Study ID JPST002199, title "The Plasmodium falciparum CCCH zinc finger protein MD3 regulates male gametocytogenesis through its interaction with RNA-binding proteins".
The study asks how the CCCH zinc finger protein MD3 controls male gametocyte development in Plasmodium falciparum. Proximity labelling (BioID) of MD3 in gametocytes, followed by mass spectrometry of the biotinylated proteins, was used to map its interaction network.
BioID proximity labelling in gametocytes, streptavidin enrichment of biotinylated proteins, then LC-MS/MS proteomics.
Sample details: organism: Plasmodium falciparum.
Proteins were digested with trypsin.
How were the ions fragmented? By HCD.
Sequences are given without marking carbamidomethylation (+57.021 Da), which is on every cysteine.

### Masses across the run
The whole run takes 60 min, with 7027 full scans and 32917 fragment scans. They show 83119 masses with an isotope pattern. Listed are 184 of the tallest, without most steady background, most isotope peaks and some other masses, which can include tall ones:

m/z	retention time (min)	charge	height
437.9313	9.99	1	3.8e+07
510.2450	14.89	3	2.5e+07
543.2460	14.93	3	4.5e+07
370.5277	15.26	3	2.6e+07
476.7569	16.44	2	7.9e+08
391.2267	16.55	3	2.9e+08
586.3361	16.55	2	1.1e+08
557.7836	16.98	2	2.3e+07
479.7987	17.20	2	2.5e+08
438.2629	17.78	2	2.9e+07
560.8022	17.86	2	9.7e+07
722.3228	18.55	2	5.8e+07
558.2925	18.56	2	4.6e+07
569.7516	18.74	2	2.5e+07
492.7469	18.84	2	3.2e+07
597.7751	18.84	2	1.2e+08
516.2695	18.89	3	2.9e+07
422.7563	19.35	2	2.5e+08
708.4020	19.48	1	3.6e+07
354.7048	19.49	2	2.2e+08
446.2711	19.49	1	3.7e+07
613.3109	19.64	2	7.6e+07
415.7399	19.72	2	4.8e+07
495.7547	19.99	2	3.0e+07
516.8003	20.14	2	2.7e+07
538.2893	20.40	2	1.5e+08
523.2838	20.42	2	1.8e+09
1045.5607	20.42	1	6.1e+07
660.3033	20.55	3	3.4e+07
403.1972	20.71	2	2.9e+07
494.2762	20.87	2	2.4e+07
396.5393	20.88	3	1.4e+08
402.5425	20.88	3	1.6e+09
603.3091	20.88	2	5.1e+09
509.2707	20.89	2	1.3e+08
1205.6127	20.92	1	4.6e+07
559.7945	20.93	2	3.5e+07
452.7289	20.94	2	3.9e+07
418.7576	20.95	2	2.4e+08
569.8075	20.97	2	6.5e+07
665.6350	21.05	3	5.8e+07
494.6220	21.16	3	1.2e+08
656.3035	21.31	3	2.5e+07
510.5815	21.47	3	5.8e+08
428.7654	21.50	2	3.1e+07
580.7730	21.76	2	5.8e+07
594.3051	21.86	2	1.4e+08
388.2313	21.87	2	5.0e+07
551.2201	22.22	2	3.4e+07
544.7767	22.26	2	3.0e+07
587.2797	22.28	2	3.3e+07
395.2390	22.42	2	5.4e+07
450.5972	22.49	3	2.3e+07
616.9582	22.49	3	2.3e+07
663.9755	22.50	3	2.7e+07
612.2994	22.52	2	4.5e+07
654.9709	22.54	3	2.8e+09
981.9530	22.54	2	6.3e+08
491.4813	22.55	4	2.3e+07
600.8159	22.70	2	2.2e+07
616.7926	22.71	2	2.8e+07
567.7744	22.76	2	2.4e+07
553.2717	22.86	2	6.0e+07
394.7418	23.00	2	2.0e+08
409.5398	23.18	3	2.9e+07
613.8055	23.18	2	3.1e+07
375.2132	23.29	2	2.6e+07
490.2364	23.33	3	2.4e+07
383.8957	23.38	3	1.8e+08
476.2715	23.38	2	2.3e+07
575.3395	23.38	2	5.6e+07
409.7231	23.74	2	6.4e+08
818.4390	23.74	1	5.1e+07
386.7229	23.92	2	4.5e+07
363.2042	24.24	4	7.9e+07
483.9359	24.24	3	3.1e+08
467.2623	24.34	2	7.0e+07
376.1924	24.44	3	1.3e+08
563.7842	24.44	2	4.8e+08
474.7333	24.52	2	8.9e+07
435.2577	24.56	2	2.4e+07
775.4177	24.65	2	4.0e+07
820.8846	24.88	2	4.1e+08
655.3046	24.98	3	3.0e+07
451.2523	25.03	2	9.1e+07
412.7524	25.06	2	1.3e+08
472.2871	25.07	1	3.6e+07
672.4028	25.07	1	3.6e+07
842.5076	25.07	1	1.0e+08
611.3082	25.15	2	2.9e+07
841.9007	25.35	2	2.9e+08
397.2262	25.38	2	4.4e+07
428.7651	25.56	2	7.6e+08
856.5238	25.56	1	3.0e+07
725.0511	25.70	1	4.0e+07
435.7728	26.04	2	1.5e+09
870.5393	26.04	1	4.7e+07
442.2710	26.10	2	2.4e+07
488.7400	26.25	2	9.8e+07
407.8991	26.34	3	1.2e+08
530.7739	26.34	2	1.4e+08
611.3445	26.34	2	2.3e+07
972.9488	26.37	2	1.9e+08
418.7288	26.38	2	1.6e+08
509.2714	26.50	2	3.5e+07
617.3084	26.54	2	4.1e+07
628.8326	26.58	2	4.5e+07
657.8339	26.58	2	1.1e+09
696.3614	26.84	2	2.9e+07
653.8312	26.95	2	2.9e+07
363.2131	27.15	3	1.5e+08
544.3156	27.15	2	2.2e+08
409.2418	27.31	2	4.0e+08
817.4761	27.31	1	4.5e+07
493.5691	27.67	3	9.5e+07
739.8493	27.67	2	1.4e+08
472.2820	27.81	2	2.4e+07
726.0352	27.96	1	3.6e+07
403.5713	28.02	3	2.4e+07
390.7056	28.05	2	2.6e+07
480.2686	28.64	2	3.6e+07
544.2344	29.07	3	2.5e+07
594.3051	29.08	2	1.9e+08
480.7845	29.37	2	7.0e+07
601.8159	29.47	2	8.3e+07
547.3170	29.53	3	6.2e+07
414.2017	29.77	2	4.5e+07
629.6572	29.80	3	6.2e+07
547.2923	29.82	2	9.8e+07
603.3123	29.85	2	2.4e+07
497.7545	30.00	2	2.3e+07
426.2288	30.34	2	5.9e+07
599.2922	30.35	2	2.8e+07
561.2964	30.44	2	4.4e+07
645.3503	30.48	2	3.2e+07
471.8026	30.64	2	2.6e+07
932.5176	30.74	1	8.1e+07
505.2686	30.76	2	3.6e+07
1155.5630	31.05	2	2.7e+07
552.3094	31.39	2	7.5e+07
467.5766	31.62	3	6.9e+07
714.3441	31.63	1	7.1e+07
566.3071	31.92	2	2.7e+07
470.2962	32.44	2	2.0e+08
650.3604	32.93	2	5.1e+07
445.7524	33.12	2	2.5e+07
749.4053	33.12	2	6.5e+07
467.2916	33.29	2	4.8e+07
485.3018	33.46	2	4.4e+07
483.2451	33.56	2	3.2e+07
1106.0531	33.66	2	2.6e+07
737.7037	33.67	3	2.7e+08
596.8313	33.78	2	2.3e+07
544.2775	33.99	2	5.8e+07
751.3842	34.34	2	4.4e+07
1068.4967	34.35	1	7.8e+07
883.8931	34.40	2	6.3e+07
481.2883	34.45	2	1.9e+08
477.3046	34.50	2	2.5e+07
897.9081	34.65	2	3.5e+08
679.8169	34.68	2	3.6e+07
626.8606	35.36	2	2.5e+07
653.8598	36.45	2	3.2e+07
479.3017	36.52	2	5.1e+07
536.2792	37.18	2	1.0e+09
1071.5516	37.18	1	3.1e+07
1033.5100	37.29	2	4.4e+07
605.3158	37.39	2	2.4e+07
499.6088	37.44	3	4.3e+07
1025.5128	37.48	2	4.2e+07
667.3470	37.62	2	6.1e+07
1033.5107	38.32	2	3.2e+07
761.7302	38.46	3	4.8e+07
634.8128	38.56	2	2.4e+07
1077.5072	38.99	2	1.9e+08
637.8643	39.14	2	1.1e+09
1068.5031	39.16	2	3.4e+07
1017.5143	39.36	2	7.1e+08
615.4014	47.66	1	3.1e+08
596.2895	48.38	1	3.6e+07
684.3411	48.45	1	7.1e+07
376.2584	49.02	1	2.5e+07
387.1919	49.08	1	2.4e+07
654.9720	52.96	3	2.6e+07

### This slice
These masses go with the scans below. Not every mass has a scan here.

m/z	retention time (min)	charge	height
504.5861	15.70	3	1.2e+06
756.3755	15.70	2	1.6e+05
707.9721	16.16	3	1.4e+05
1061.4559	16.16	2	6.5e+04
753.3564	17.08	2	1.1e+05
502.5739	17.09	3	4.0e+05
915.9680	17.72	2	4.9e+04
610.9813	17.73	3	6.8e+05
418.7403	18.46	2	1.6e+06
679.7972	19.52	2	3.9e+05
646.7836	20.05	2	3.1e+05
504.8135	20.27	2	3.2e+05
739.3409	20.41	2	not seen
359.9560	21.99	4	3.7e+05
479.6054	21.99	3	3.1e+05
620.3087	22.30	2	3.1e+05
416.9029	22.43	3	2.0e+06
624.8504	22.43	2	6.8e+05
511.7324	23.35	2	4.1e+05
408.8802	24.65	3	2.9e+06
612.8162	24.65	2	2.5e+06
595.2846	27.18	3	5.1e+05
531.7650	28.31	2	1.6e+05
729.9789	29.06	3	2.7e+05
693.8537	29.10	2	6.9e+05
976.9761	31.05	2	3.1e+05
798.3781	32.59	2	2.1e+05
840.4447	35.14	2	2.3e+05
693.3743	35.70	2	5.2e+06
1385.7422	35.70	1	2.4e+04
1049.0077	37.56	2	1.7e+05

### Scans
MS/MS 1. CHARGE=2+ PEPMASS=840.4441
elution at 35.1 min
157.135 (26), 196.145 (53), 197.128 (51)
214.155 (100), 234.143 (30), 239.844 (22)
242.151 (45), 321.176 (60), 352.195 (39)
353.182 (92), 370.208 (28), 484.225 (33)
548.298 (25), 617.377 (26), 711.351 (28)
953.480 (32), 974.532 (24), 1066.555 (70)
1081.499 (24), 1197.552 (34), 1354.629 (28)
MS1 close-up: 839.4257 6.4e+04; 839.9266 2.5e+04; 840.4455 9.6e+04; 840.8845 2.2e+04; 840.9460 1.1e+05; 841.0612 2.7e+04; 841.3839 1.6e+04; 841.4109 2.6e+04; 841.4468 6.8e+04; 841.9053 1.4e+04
Peak identities: a2 at 214.155; y2 at 234.143; b2 at 242.151; y3 at 321.176; b3-H2O at 352.195; b3-NH3 at 353.182; b3 at 370.208; b4-NH3 at 484.225; y5 at 548.298; y12-NH3++ at 711.351; y8 at 953.480; y9 at 1066.555
Call: QIQMLLNQYNISSK [very high, 99%]

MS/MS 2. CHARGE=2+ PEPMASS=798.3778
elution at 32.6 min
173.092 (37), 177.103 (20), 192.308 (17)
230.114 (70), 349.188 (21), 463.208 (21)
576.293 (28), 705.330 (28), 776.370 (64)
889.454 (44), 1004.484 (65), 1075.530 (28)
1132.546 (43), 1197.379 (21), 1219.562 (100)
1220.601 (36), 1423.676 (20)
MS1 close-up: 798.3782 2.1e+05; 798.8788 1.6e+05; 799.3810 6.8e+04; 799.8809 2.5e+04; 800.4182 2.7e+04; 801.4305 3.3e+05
Peak identities: b2 at 173.092; b3 at 230.114; y3 at 463.208; y4 at 576.293; y5 at 705.330; y6 at 776.370; y7 at 889.454; y8 at 1004.484; y9 at 1075.530; y10 at 1132.546; y11 at 1219.562; y13 at 1423.676
Call: TAGFSGADLAELCQR [moderate, 70%]; or TAGFSGADIAELCQR [very low, 30%]

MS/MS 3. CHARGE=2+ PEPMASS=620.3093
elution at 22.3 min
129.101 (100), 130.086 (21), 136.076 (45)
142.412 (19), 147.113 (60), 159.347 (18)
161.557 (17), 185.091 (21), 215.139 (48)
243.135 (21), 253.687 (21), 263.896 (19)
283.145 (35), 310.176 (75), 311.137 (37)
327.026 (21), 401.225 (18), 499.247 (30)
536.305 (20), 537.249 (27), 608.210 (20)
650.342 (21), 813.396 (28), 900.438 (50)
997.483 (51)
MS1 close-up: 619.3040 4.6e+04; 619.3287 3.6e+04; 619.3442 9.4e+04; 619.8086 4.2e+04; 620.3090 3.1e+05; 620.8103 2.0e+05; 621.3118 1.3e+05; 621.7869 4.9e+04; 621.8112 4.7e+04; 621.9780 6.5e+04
Peak identities: y1-H2O at 129.101; y1-NH3 at 130.086; Y immonium at 136.076; y1 at 147.113; internal-PS at 185.091; a2 at 215.139; b2 at 243.135; y9++ at 499.247; y5 at 537.249; y6 at 650.342; y7 at 813.396; y8 at 900.438; y9 at 997.483
Call: IEPSYIDSTSK [very high, 99%]

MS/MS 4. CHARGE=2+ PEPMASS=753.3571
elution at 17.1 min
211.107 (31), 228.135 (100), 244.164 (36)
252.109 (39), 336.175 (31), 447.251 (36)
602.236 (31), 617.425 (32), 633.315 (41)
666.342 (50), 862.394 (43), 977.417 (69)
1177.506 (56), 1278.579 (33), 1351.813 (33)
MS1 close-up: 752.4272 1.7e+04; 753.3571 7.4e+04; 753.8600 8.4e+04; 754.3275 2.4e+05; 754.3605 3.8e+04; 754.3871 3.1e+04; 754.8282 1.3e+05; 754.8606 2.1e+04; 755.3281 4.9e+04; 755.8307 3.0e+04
Peak identities: b2-NH3 at 211.107; b2 at 228.135; y4 at 447.251; y6 at 633.315; y8 at 862.394; y9 at 977.417; y12 at 1278.579
Call: LNTSLDNDADKGDK [high, 90%]

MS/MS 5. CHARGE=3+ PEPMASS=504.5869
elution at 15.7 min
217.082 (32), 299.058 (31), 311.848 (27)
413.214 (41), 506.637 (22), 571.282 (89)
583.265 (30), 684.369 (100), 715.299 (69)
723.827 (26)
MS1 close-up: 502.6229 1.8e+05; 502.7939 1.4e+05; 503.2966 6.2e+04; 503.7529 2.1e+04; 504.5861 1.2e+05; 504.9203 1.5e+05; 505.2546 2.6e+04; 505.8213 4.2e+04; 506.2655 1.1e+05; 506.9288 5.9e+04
Peak identities: a2 at 217.082; y3 at 413.214; y5 at 571.282; y6 at 684.369; b6 at 715.299
Call: DENKNNIIGTHEK [high, 90%]

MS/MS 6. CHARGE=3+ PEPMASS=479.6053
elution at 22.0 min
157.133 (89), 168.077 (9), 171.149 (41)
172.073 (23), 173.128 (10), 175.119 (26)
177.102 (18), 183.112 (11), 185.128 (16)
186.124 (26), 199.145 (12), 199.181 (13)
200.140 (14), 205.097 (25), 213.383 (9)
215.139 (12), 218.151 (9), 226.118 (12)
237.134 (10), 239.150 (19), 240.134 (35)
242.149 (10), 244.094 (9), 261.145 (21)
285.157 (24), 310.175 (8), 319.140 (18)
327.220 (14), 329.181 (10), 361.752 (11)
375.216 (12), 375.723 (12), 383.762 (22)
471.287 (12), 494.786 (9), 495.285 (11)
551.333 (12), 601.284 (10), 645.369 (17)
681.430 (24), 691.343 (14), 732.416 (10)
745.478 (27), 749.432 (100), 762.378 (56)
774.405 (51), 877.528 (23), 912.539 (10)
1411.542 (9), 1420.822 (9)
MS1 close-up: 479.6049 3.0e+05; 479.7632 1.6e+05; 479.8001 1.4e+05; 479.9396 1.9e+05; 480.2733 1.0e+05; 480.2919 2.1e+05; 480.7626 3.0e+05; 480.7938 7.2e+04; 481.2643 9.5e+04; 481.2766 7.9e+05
Peak identities: y1 at 175.119; a2 at 177.102; b2 at 205.097; internal-GNL at 285.157; b3 at 319.140; y6++ at 375.216; y8-NH3++ at 494.786; y4 at 551.333; y11++ at 645.369; y6 at 749.432; y7 at 877.528
Call: FGNLQKPTFTKR [very high, 99%]

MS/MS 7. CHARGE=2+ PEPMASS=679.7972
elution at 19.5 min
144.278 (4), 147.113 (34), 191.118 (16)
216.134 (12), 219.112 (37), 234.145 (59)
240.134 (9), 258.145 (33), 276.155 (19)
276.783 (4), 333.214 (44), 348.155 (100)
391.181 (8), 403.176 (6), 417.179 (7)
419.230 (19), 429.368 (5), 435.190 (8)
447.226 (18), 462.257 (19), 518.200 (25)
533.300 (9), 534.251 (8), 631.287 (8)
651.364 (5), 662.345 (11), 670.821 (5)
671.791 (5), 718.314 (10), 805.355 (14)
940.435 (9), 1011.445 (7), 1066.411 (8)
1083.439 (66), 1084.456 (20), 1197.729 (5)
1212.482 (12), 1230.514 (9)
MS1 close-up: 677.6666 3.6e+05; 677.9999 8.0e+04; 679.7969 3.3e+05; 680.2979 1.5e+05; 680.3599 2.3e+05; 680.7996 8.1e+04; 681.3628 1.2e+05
Peak identities: y1 at 147.113; y2-H2O at 258.145; y2 at 276.155; y3 at 391.181; b3 at 403.176; b4 at 518.200; b5 at 631.287; b6 at 718.314; b7 at 805.355; b9-NH3 at 1066.411; b9 at 1083.439; b10 at 1212.482
Call: RMDDISSYDEK [very high, 99%]

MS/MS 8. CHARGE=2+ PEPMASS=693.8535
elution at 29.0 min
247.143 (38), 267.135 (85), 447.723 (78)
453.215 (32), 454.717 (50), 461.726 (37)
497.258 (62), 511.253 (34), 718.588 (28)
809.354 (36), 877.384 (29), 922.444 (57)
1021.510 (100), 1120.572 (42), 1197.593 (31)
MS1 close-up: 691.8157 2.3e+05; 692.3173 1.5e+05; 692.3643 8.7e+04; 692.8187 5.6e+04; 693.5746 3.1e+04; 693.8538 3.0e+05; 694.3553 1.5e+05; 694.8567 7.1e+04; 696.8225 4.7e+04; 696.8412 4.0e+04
Peak identities: internal-VF at 247.143; y2 at 267.135; b8-NH3++ at 453.215; b8++ at 461.726; b9++ at 511.253; b7 at 809.354; b8 at 922.444; b9 at 1021.510; b10 at 1120.572
Call: HKENNEGIVVFT [moderate, 80%]

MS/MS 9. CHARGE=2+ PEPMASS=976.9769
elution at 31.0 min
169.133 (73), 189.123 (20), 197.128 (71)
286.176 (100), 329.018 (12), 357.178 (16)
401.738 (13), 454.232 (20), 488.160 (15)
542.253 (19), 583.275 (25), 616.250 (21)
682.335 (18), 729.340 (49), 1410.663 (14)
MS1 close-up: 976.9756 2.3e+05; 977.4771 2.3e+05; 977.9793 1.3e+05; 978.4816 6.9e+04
Peak identities: internal-PV-CO at 169.133; y2 at 189.123; internal-PV at 197.128; y3 at 286.176; internal-EVQ at 357.178; internal-VQEP at 454.232; b4 at 488.160; b10++ at 542.253; b11-NH3++ at 583.275; b5 at 616.250; b6 at 729.340; b13 at 1410.663
Call: DEENKIPDAAVEVQEPVA [high, 90%]

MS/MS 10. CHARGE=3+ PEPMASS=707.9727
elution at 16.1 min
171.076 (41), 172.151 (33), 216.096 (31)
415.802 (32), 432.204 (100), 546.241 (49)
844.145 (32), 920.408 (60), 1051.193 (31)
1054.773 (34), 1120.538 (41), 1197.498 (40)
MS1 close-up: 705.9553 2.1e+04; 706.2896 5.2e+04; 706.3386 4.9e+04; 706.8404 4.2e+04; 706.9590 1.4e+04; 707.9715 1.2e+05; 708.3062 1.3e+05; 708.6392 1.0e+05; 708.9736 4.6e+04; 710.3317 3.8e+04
Peak identities: b3 at 216.096; y3 at 432.204; y4 at 546.241; y7 at 920.408; y9 at 1120.538
Call: SGANENSNNNTVDMKNPCR [high, 90%]

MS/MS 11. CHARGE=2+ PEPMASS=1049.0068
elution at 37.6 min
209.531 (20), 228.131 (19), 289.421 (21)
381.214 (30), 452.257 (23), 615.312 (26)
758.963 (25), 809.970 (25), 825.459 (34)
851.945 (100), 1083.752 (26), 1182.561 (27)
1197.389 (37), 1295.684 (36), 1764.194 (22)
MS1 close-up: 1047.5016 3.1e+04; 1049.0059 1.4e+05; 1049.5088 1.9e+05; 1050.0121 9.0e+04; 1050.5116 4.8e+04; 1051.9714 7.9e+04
Peak identities: y3 at 381.214; y4 at 452.257; y5 at 615.312; y7 at 825.459; y15++ at 851.945; y10 at 1182.561; y11 at 1295.684
Call: AYCPPNVIENNPIYAYAK [high, 90%]

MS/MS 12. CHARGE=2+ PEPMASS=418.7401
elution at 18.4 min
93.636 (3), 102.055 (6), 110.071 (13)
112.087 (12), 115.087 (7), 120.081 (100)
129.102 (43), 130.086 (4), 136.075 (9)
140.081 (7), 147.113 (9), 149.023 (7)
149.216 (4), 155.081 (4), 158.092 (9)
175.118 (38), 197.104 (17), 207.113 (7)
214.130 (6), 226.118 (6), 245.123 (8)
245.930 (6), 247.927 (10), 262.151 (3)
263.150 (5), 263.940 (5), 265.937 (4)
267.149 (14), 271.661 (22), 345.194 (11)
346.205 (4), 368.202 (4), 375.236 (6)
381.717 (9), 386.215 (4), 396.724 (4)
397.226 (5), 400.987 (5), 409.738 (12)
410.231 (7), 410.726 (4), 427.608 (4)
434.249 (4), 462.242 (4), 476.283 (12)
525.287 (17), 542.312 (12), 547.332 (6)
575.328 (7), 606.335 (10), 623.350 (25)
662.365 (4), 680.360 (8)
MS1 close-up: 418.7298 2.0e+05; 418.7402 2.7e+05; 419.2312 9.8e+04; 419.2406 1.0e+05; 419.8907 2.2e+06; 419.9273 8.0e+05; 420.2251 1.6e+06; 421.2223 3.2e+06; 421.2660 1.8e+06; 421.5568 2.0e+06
Peak identities: R-NH3 immonium at 112.087; F immonium at 120.081; y1-NH3 at 158.092; y1 at 175.118; b2-NH3 at 197.104; b2 at 214.130; y2-NH3 at 245.123; y2 at 262.151; y3 at 375.236; y6-NH3++ at 381.717; p-H2O++ at 409.738; p-NH3++ at 410.231; a4 at 434.249; b4 at 462.242; y4 at 476.283; a5 at 547.332; b5 at 575.328; y5 at 623.350; b6 at 662.365
Call: GRFTISR [moderate, 75%]

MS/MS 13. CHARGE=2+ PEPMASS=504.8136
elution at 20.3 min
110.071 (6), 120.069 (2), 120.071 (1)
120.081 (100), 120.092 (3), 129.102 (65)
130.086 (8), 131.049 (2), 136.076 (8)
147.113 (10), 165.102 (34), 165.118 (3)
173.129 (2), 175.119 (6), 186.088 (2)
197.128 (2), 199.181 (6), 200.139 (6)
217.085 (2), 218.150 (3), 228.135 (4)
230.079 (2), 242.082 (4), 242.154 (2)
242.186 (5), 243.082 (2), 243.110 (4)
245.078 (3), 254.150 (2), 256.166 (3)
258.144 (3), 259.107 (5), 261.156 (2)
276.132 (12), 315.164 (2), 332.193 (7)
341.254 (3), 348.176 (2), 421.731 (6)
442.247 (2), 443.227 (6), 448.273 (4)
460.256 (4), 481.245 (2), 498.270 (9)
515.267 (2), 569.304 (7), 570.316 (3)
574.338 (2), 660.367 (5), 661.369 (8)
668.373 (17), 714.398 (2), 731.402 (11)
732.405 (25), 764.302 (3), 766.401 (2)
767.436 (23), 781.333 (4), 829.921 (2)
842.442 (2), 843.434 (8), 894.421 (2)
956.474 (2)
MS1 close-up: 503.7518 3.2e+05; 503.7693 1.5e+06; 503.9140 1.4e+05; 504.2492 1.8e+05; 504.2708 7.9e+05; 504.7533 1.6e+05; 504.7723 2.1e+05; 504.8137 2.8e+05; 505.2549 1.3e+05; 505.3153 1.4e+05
Peak identities: y1 at 175.119; b2 at 242.186; b3 at 341.254; y8++ at 448.273; y4-NH3 at 481.245; y4 at 498.270; y5 at 569.304; y6 at 668.373; y7 at 767.436
Call: IKVVAPPER [high, 90%]

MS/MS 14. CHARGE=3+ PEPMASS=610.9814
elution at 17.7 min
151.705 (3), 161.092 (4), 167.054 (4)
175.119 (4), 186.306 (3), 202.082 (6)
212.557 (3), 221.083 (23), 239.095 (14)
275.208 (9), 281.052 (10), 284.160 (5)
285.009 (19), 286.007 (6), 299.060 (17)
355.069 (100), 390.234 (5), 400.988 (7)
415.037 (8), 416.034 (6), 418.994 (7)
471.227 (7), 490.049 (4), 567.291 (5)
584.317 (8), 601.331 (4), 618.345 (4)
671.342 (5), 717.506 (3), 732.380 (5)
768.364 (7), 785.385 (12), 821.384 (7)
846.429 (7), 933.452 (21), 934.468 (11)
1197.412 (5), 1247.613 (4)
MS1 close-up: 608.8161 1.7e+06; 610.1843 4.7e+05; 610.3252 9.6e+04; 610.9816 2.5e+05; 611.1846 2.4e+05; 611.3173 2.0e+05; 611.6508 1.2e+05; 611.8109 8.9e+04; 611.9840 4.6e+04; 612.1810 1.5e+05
Peak identities: y2 at 275.208; y3 at 390.234; b4 at 471.227; b5-NH3 at 567.291; b5 at 584.317; y5-NH3 at 601.331; y5 at 618.345; b6 at 671.342; y6 at 732.380; b7-NH3 at 768.364; b7 at 785.385; y7 at 846.429; y8 at 933.452; y11 at 1247.613
Call: KNNNISNISNNDLDKK [very high, 99%]

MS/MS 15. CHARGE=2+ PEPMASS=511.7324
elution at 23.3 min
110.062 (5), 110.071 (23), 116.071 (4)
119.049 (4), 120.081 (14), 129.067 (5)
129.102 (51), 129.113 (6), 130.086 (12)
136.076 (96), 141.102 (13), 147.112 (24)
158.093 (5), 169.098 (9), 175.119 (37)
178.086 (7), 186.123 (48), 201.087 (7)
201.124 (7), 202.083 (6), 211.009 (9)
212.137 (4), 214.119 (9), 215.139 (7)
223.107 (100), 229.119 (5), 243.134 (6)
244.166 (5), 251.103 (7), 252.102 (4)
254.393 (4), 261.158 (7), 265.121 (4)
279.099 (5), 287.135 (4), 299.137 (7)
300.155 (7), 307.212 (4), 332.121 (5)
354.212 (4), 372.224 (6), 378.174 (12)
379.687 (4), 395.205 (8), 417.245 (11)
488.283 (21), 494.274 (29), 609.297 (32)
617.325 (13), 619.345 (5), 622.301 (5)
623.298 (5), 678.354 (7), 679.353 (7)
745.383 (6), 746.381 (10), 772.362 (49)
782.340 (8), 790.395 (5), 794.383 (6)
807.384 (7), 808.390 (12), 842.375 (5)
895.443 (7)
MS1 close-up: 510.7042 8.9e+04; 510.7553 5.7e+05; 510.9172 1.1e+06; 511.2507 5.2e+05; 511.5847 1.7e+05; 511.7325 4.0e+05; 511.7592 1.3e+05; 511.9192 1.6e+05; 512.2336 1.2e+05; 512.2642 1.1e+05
Peak identities: R immonium at 129.113; Y immonium at 136.076; y1-NH3 at 158.093; y1 at 175.119; a2 at 223.107; b2 at 251.103; internal-YD at 279.099; y3-NH3 at 378.174; y3 at 395.205; y4 at 494.274; y5 at 609.297; y6 at 772.362
Call: SYYDVYGR [very high, 98%]

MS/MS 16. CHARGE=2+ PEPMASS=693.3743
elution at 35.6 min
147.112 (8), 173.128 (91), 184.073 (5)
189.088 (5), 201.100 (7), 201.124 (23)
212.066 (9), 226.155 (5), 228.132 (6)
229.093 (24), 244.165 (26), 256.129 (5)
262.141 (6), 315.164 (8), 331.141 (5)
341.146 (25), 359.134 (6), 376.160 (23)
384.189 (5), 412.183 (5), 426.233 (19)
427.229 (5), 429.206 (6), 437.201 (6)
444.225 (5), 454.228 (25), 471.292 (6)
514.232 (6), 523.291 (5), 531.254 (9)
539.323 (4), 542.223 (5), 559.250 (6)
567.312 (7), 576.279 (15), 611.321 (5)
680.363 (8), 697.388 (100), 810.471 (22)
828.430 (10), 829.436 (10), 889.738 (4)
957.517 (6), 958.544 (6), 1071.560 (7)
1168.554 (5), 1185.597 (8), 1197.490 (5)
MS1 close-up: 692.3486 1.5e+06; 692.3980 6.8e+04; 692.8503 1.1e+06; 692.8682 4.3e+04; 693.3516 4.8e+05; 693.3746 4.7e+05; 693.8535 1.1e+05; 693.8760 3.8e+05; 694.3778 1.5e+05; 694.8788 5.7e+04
Peak identities: y1 at 147.112; a2 at 173.128; internal-NN-CO at 201.100; b2 at 201.124; y2-H2O at 226.155; internal-IN at 228.132; internal-NN at 229.093; y2 at 244.165; b3 at 315.164; internal-PEN at 341.146; internal-NNF at 376.160; b4-NH3 at 412.183; b4 at 429.206; internal-IPEN at 454.228; y4 at 471.292; b5-NH3 at 559.250; b5 at 576.279; y6-NH3 at 680.363; y6 at 697.388; y7 at 810.471
Call: SINNFIPENLPK [very high, 99%]

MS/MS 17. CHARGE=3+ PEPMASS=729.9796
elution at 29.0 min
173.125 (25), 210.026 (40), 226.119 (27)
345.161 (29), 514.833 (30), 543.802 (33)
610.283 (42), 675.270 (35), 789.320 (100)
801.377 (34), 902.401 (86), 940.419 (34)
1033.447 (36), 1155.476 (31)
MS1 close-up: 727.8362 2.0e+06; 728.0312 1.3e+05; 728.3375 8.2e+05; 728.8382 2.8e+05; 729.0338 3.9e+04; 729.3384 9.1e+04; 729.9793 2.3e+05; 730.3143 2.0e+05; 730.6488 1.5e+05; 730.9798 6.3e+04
Peak identities: y5 at 610.283; b6 at 675.270; b7 at 789.320; b8 at 902.401; y8 at 940.419; b9 at 1033.447; y10 at 1155.476
Call: SSTDHFNIMNTNDTSFDNK [high, 90%]

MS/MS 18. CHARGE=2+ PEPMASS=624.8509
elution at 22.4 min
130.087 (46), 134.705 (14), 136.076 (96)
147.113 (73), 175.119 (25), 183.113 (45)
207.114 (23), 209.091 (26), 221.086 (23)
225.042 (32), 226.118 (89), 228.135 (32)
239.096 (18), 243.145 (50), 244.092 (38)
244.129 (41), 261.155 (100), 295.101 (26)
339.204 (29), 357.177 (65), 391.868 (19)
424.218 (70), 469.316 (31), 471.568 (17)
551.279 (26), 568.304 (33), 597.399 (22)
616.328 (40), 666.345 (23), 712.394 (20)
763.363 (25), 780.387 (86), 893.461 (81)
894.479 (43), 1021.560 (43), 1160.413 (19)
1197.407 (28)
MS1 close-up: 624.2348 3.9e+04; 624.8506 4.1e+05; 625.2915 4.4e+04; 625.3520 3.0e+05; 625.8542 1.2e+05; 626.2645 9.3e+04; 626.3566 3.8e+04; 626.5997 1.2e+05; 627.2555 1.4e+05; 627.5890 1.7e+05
Peak identities: y1-NH3 at 130.087; Y immonium at 136.076; y1 at 147.113; b2 at 228.135; y2-H2O at 243.145; internal-NE at 244.092; y2-NH3 at 244.129; y2 at 261.155; b3-NH3 at 339.204; internal-LNE at 357.177; y3 at 424.218; b4 at 469.316; y9++ at 568.304; p-NH3++ at 616.328; y5 at 666.345; b6 at 712.394; y6-NH3 at 763.363; y6 at 780.387; y7 at 893.461; y8 at 1021.560
Call: LNKLNELYNK [very high, 99%]

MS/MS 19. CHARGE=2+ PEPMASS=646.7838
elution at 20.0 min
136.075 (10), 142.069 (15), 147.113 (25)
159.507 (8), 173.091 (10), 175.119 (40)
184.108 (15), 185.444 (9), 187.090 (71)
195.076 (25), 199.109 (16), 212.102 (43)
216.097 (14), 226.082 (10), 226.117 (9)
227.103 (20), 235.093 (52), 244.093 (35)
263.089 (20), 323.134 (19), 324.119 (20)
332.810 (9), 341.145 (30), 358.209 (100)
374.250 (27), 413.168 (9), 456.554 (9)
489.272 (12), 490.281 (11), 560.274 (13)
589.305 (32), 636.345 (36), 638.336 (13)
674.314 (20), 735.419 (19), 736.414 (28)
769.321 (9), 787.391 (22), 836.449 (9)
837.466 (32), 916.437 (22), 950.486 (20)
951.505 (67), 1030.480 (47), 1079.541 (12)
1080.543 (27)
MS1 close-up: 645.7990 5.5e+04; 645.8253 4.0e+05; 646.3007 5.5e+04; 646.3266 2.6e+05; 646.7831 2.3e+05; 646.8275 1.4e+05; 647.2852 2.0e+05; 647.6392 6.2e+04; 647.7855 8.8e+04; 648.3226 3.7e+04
Peak identities: y1 at 147.113; a2 at 235.093; b2 at 263.089; y3 at 358.209; y6 at 674.314; y7 at 787.391; y8 at 916.437; y9 at 1030.480
Call: MMNELNSDPNK [very high, 99%]
Probable co-eluting peptide: NPENTVFDAKR/2 at m/z 645.83, with y1 at 175.119; b2 at 212.102; b3 at 341.145; y3 at 374.250; y5 at 636.345; y6 at 735.419

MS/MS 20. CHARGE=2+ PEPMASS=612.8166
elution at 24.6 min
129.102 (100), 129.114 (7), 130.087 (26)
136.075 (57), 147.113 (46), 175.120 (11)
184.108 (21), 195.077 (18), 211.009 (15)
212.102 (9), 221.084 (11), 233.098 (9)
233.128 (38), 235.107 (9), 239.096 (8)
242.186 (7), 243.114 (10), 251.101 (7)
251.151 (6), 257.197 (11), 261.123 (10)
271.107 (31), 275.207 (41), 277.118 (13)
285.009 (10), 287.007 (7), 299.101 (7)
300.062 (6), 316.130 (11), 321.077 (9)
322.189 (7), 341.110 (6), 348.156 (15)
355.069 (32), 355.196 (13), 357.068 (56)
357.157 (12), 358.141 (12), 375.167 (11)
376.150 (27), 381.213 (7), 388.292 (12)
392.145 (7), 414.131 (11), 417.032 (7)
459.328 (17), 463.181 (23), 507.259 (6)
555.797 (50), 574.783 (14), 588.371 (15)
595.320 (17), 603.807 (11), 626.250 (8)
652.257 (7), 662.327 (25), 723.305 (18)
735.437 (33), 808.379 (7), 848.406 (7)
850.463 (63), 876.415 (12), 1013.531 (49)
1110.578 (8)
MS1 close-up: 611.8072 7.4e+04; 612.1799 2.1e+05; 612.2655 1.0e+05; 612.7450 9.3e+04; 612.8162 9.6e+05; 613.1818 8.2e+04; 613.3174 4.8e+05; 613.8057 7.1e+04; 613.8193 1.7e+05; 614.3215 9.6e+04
Peak identities: y1-H2O at 129.102; y1-NH3 at 130.087; Y immonium at 136.075; y1 at 147.113; a2 at 184.108; b2-NH3 at 195.077; b2 at 212.102; internal-PY-CO at 233.128; internal-IK at 242.186; y2-H2O at 257.197; internal-PY at 261.123; y2 at 275.207; internal-FE at 277.118; internal-FEA at 348.156; b3-H2O at 357.157; b3-NH3 at 358.141; b3 at 375.167; internal-PYD at 376.150; y3 at 388.292; internal-DFE at 392.145; y4 at 459.328; internal-DFEA at 463.181; y8++ at 507.259; y9++ at 555.797; y5 at 588.371; p-H2O++ at 603.807; internal-PYDFE at 652.257; y6 at 735.437; y7 at 850.463; y8 at 1013.531; y9 at 1110.578
Call: NPYDFEAIKK [very high, 99%]

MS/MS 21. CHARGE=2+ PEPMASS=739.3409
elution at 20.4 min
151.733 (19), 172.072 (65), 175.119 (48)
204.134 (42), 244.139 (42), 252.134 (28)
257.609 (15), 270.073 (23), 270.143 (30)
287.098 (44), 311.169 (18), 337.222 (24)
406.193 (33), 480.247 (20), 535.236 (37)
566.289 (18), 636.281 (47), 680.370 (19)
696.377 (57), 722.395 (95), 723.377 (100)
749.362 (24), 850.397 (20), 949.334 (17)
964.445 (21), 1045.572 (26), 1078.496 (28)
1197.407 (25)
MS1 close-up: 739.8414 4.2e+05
Peak identities: b2 at 172.072; y2 at 204.134; b3-NH3 at 270.073; b3 at 287.098; y4 at 406.193; y5 at 535.236; y6 at 636.281; y7 at 749.362; y9 at 964.445; y10 at 1078.496
Call: NGDLNNTLTESDGK [very high, 99%]

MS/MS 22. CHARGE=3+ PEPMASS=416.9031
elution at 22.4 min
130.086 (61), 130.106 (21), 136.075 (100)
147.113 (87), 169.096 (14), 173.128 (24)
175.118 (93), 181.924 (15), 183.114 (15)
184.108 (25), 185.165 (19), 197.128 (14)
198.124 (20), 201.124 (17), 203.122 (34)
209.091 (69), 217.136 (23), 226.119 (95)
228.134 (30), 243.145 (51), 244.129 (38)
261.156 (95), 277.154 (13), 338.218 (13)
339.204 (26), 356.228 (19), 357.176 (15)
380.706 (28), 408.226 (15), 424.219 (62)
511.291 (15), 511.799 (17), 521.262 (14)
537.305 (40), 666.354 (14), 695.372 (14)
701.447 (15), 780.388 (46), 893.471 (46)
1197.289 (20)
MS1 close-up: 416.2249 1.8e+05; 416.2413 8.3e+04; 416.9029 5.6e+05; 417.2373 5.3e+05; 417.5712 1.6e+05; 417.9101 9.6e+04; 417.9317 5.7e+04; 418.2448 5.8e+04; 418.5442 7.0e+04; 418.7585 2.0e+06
Same neutral mass as scan 18, at another charge and at about the same time. Recurring here: that scan's b2, y1, y2, y3, y6 and y7.
Peak identities: y1-NH3 at 130.086; Y immonium at 136.075; y1 at 147.113; b2 at 228.134; y2-H2O at 243.145; y2-NH3 at 244.129; y2 at 261.156; internal-LY at 277.154; b3-H2O at 338.218; b3-NH3 at 339.204; b3 at 356.228; internal-LNE at 357.176; y3 at 424.219; y8++ at 511.291; y4 at 537.305; b6-NH3 at 695.372; y6 at 780.388; y7 at 893.471
Call: LNKLNELYNK [very high, 99%]

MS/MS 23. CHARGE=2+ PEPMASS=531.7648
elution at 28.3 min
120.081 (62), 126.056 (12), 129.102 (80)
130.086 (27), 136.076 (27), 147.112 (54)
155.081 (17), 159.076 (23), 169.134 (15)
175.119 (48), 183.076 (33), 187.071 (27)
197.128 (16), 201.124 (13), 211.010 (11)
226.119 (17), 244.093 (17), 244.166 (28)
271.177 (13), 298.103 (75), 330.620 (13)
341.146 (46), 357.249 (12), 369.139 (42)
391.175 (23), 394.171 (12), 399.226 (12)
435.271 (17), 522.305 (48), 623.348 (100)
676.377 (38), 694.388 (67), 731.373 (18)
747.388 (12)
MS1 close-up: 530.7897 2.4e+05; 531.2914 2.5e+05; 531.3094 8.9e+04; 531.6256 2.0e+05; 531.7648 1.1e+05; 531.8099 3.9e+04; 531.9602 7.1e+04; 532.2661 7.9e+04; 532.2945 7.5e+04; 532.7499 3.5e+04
Peak identities: F immonium at 120.081; a2 at 155.081; internal-AD-CO at 159.076; y1 at 175.119; b2 at 183.076; internal-AD at 187.071; y2-NH3 at 271.177; b3 at 298.103; a4 at 341.146; b4 at 369.139; y3 at 435.271; y4 at 522.305; y5 at 623.348; y6-H2O at 676.377; y6 at 694.388
Call: [-17.0265]-QADAATSFLR [very high, 99%]

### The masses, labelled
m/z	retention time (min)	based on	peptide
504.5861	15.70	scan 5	DENKNNIIGTHEK
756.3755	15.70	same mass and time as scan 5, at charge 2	DENKNNIIGTHEK
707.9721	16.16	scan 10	SGANENSNNNTVDMKNPCR
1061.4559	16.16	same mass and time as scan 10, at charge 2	SGANENSNNNTVDMKNPCR
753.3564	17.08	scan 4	LNTSLDNDADKGDK
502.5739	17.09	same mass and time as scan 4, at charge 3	LNTSLDNDADKGDK
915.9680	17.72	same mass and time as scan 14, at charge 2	KNNNISNISNNDLDKK
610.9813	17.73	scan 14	KNNNISNISNNDLDKK
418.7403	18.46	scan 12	GRFTISR (uncertain)
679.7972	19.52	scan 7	RMDDISSYDEK
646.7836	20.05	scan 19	MMNELNSDPNK
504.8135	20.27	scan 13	IKVVAPPER
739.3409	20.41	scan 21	NGDLNNTLTESDGK
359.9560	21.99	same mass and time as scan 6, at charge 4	FGNLQKPTFTKR
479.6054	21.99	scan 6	FGNLQKPTFTKR
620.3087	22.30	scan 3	IEPSYIDSTSK
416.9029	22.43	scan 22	LNKLNELYNK
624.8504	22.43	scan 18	LNKLNELYNK
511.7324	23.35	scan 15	SYYDVYGR
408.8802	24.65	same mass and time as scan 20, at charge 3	NPYDFEAIKK
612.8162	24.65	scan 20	NPYDFEAIKK
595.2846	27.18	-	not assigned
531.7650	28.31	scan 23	[-17.0265]-QADAATSFLR
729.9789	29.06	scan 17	SSTDHFNIMNTNDTSFDNK
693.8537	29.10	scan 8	HKENNEGIVVFT (uncertain)
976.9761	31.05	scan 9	DEENKIPDAAVEVQEPVA
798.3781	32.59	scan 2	TAGFSGADLAELCQR (I or L uncertain)
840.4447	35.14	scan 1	QIQMLLNQYNISSK
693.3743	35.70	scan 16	SINNFIPENLPK
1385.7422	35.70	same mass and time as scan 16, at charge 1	SINNFIPENLPK
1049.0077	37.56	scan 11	AYCPPNVIENNPIYAYAK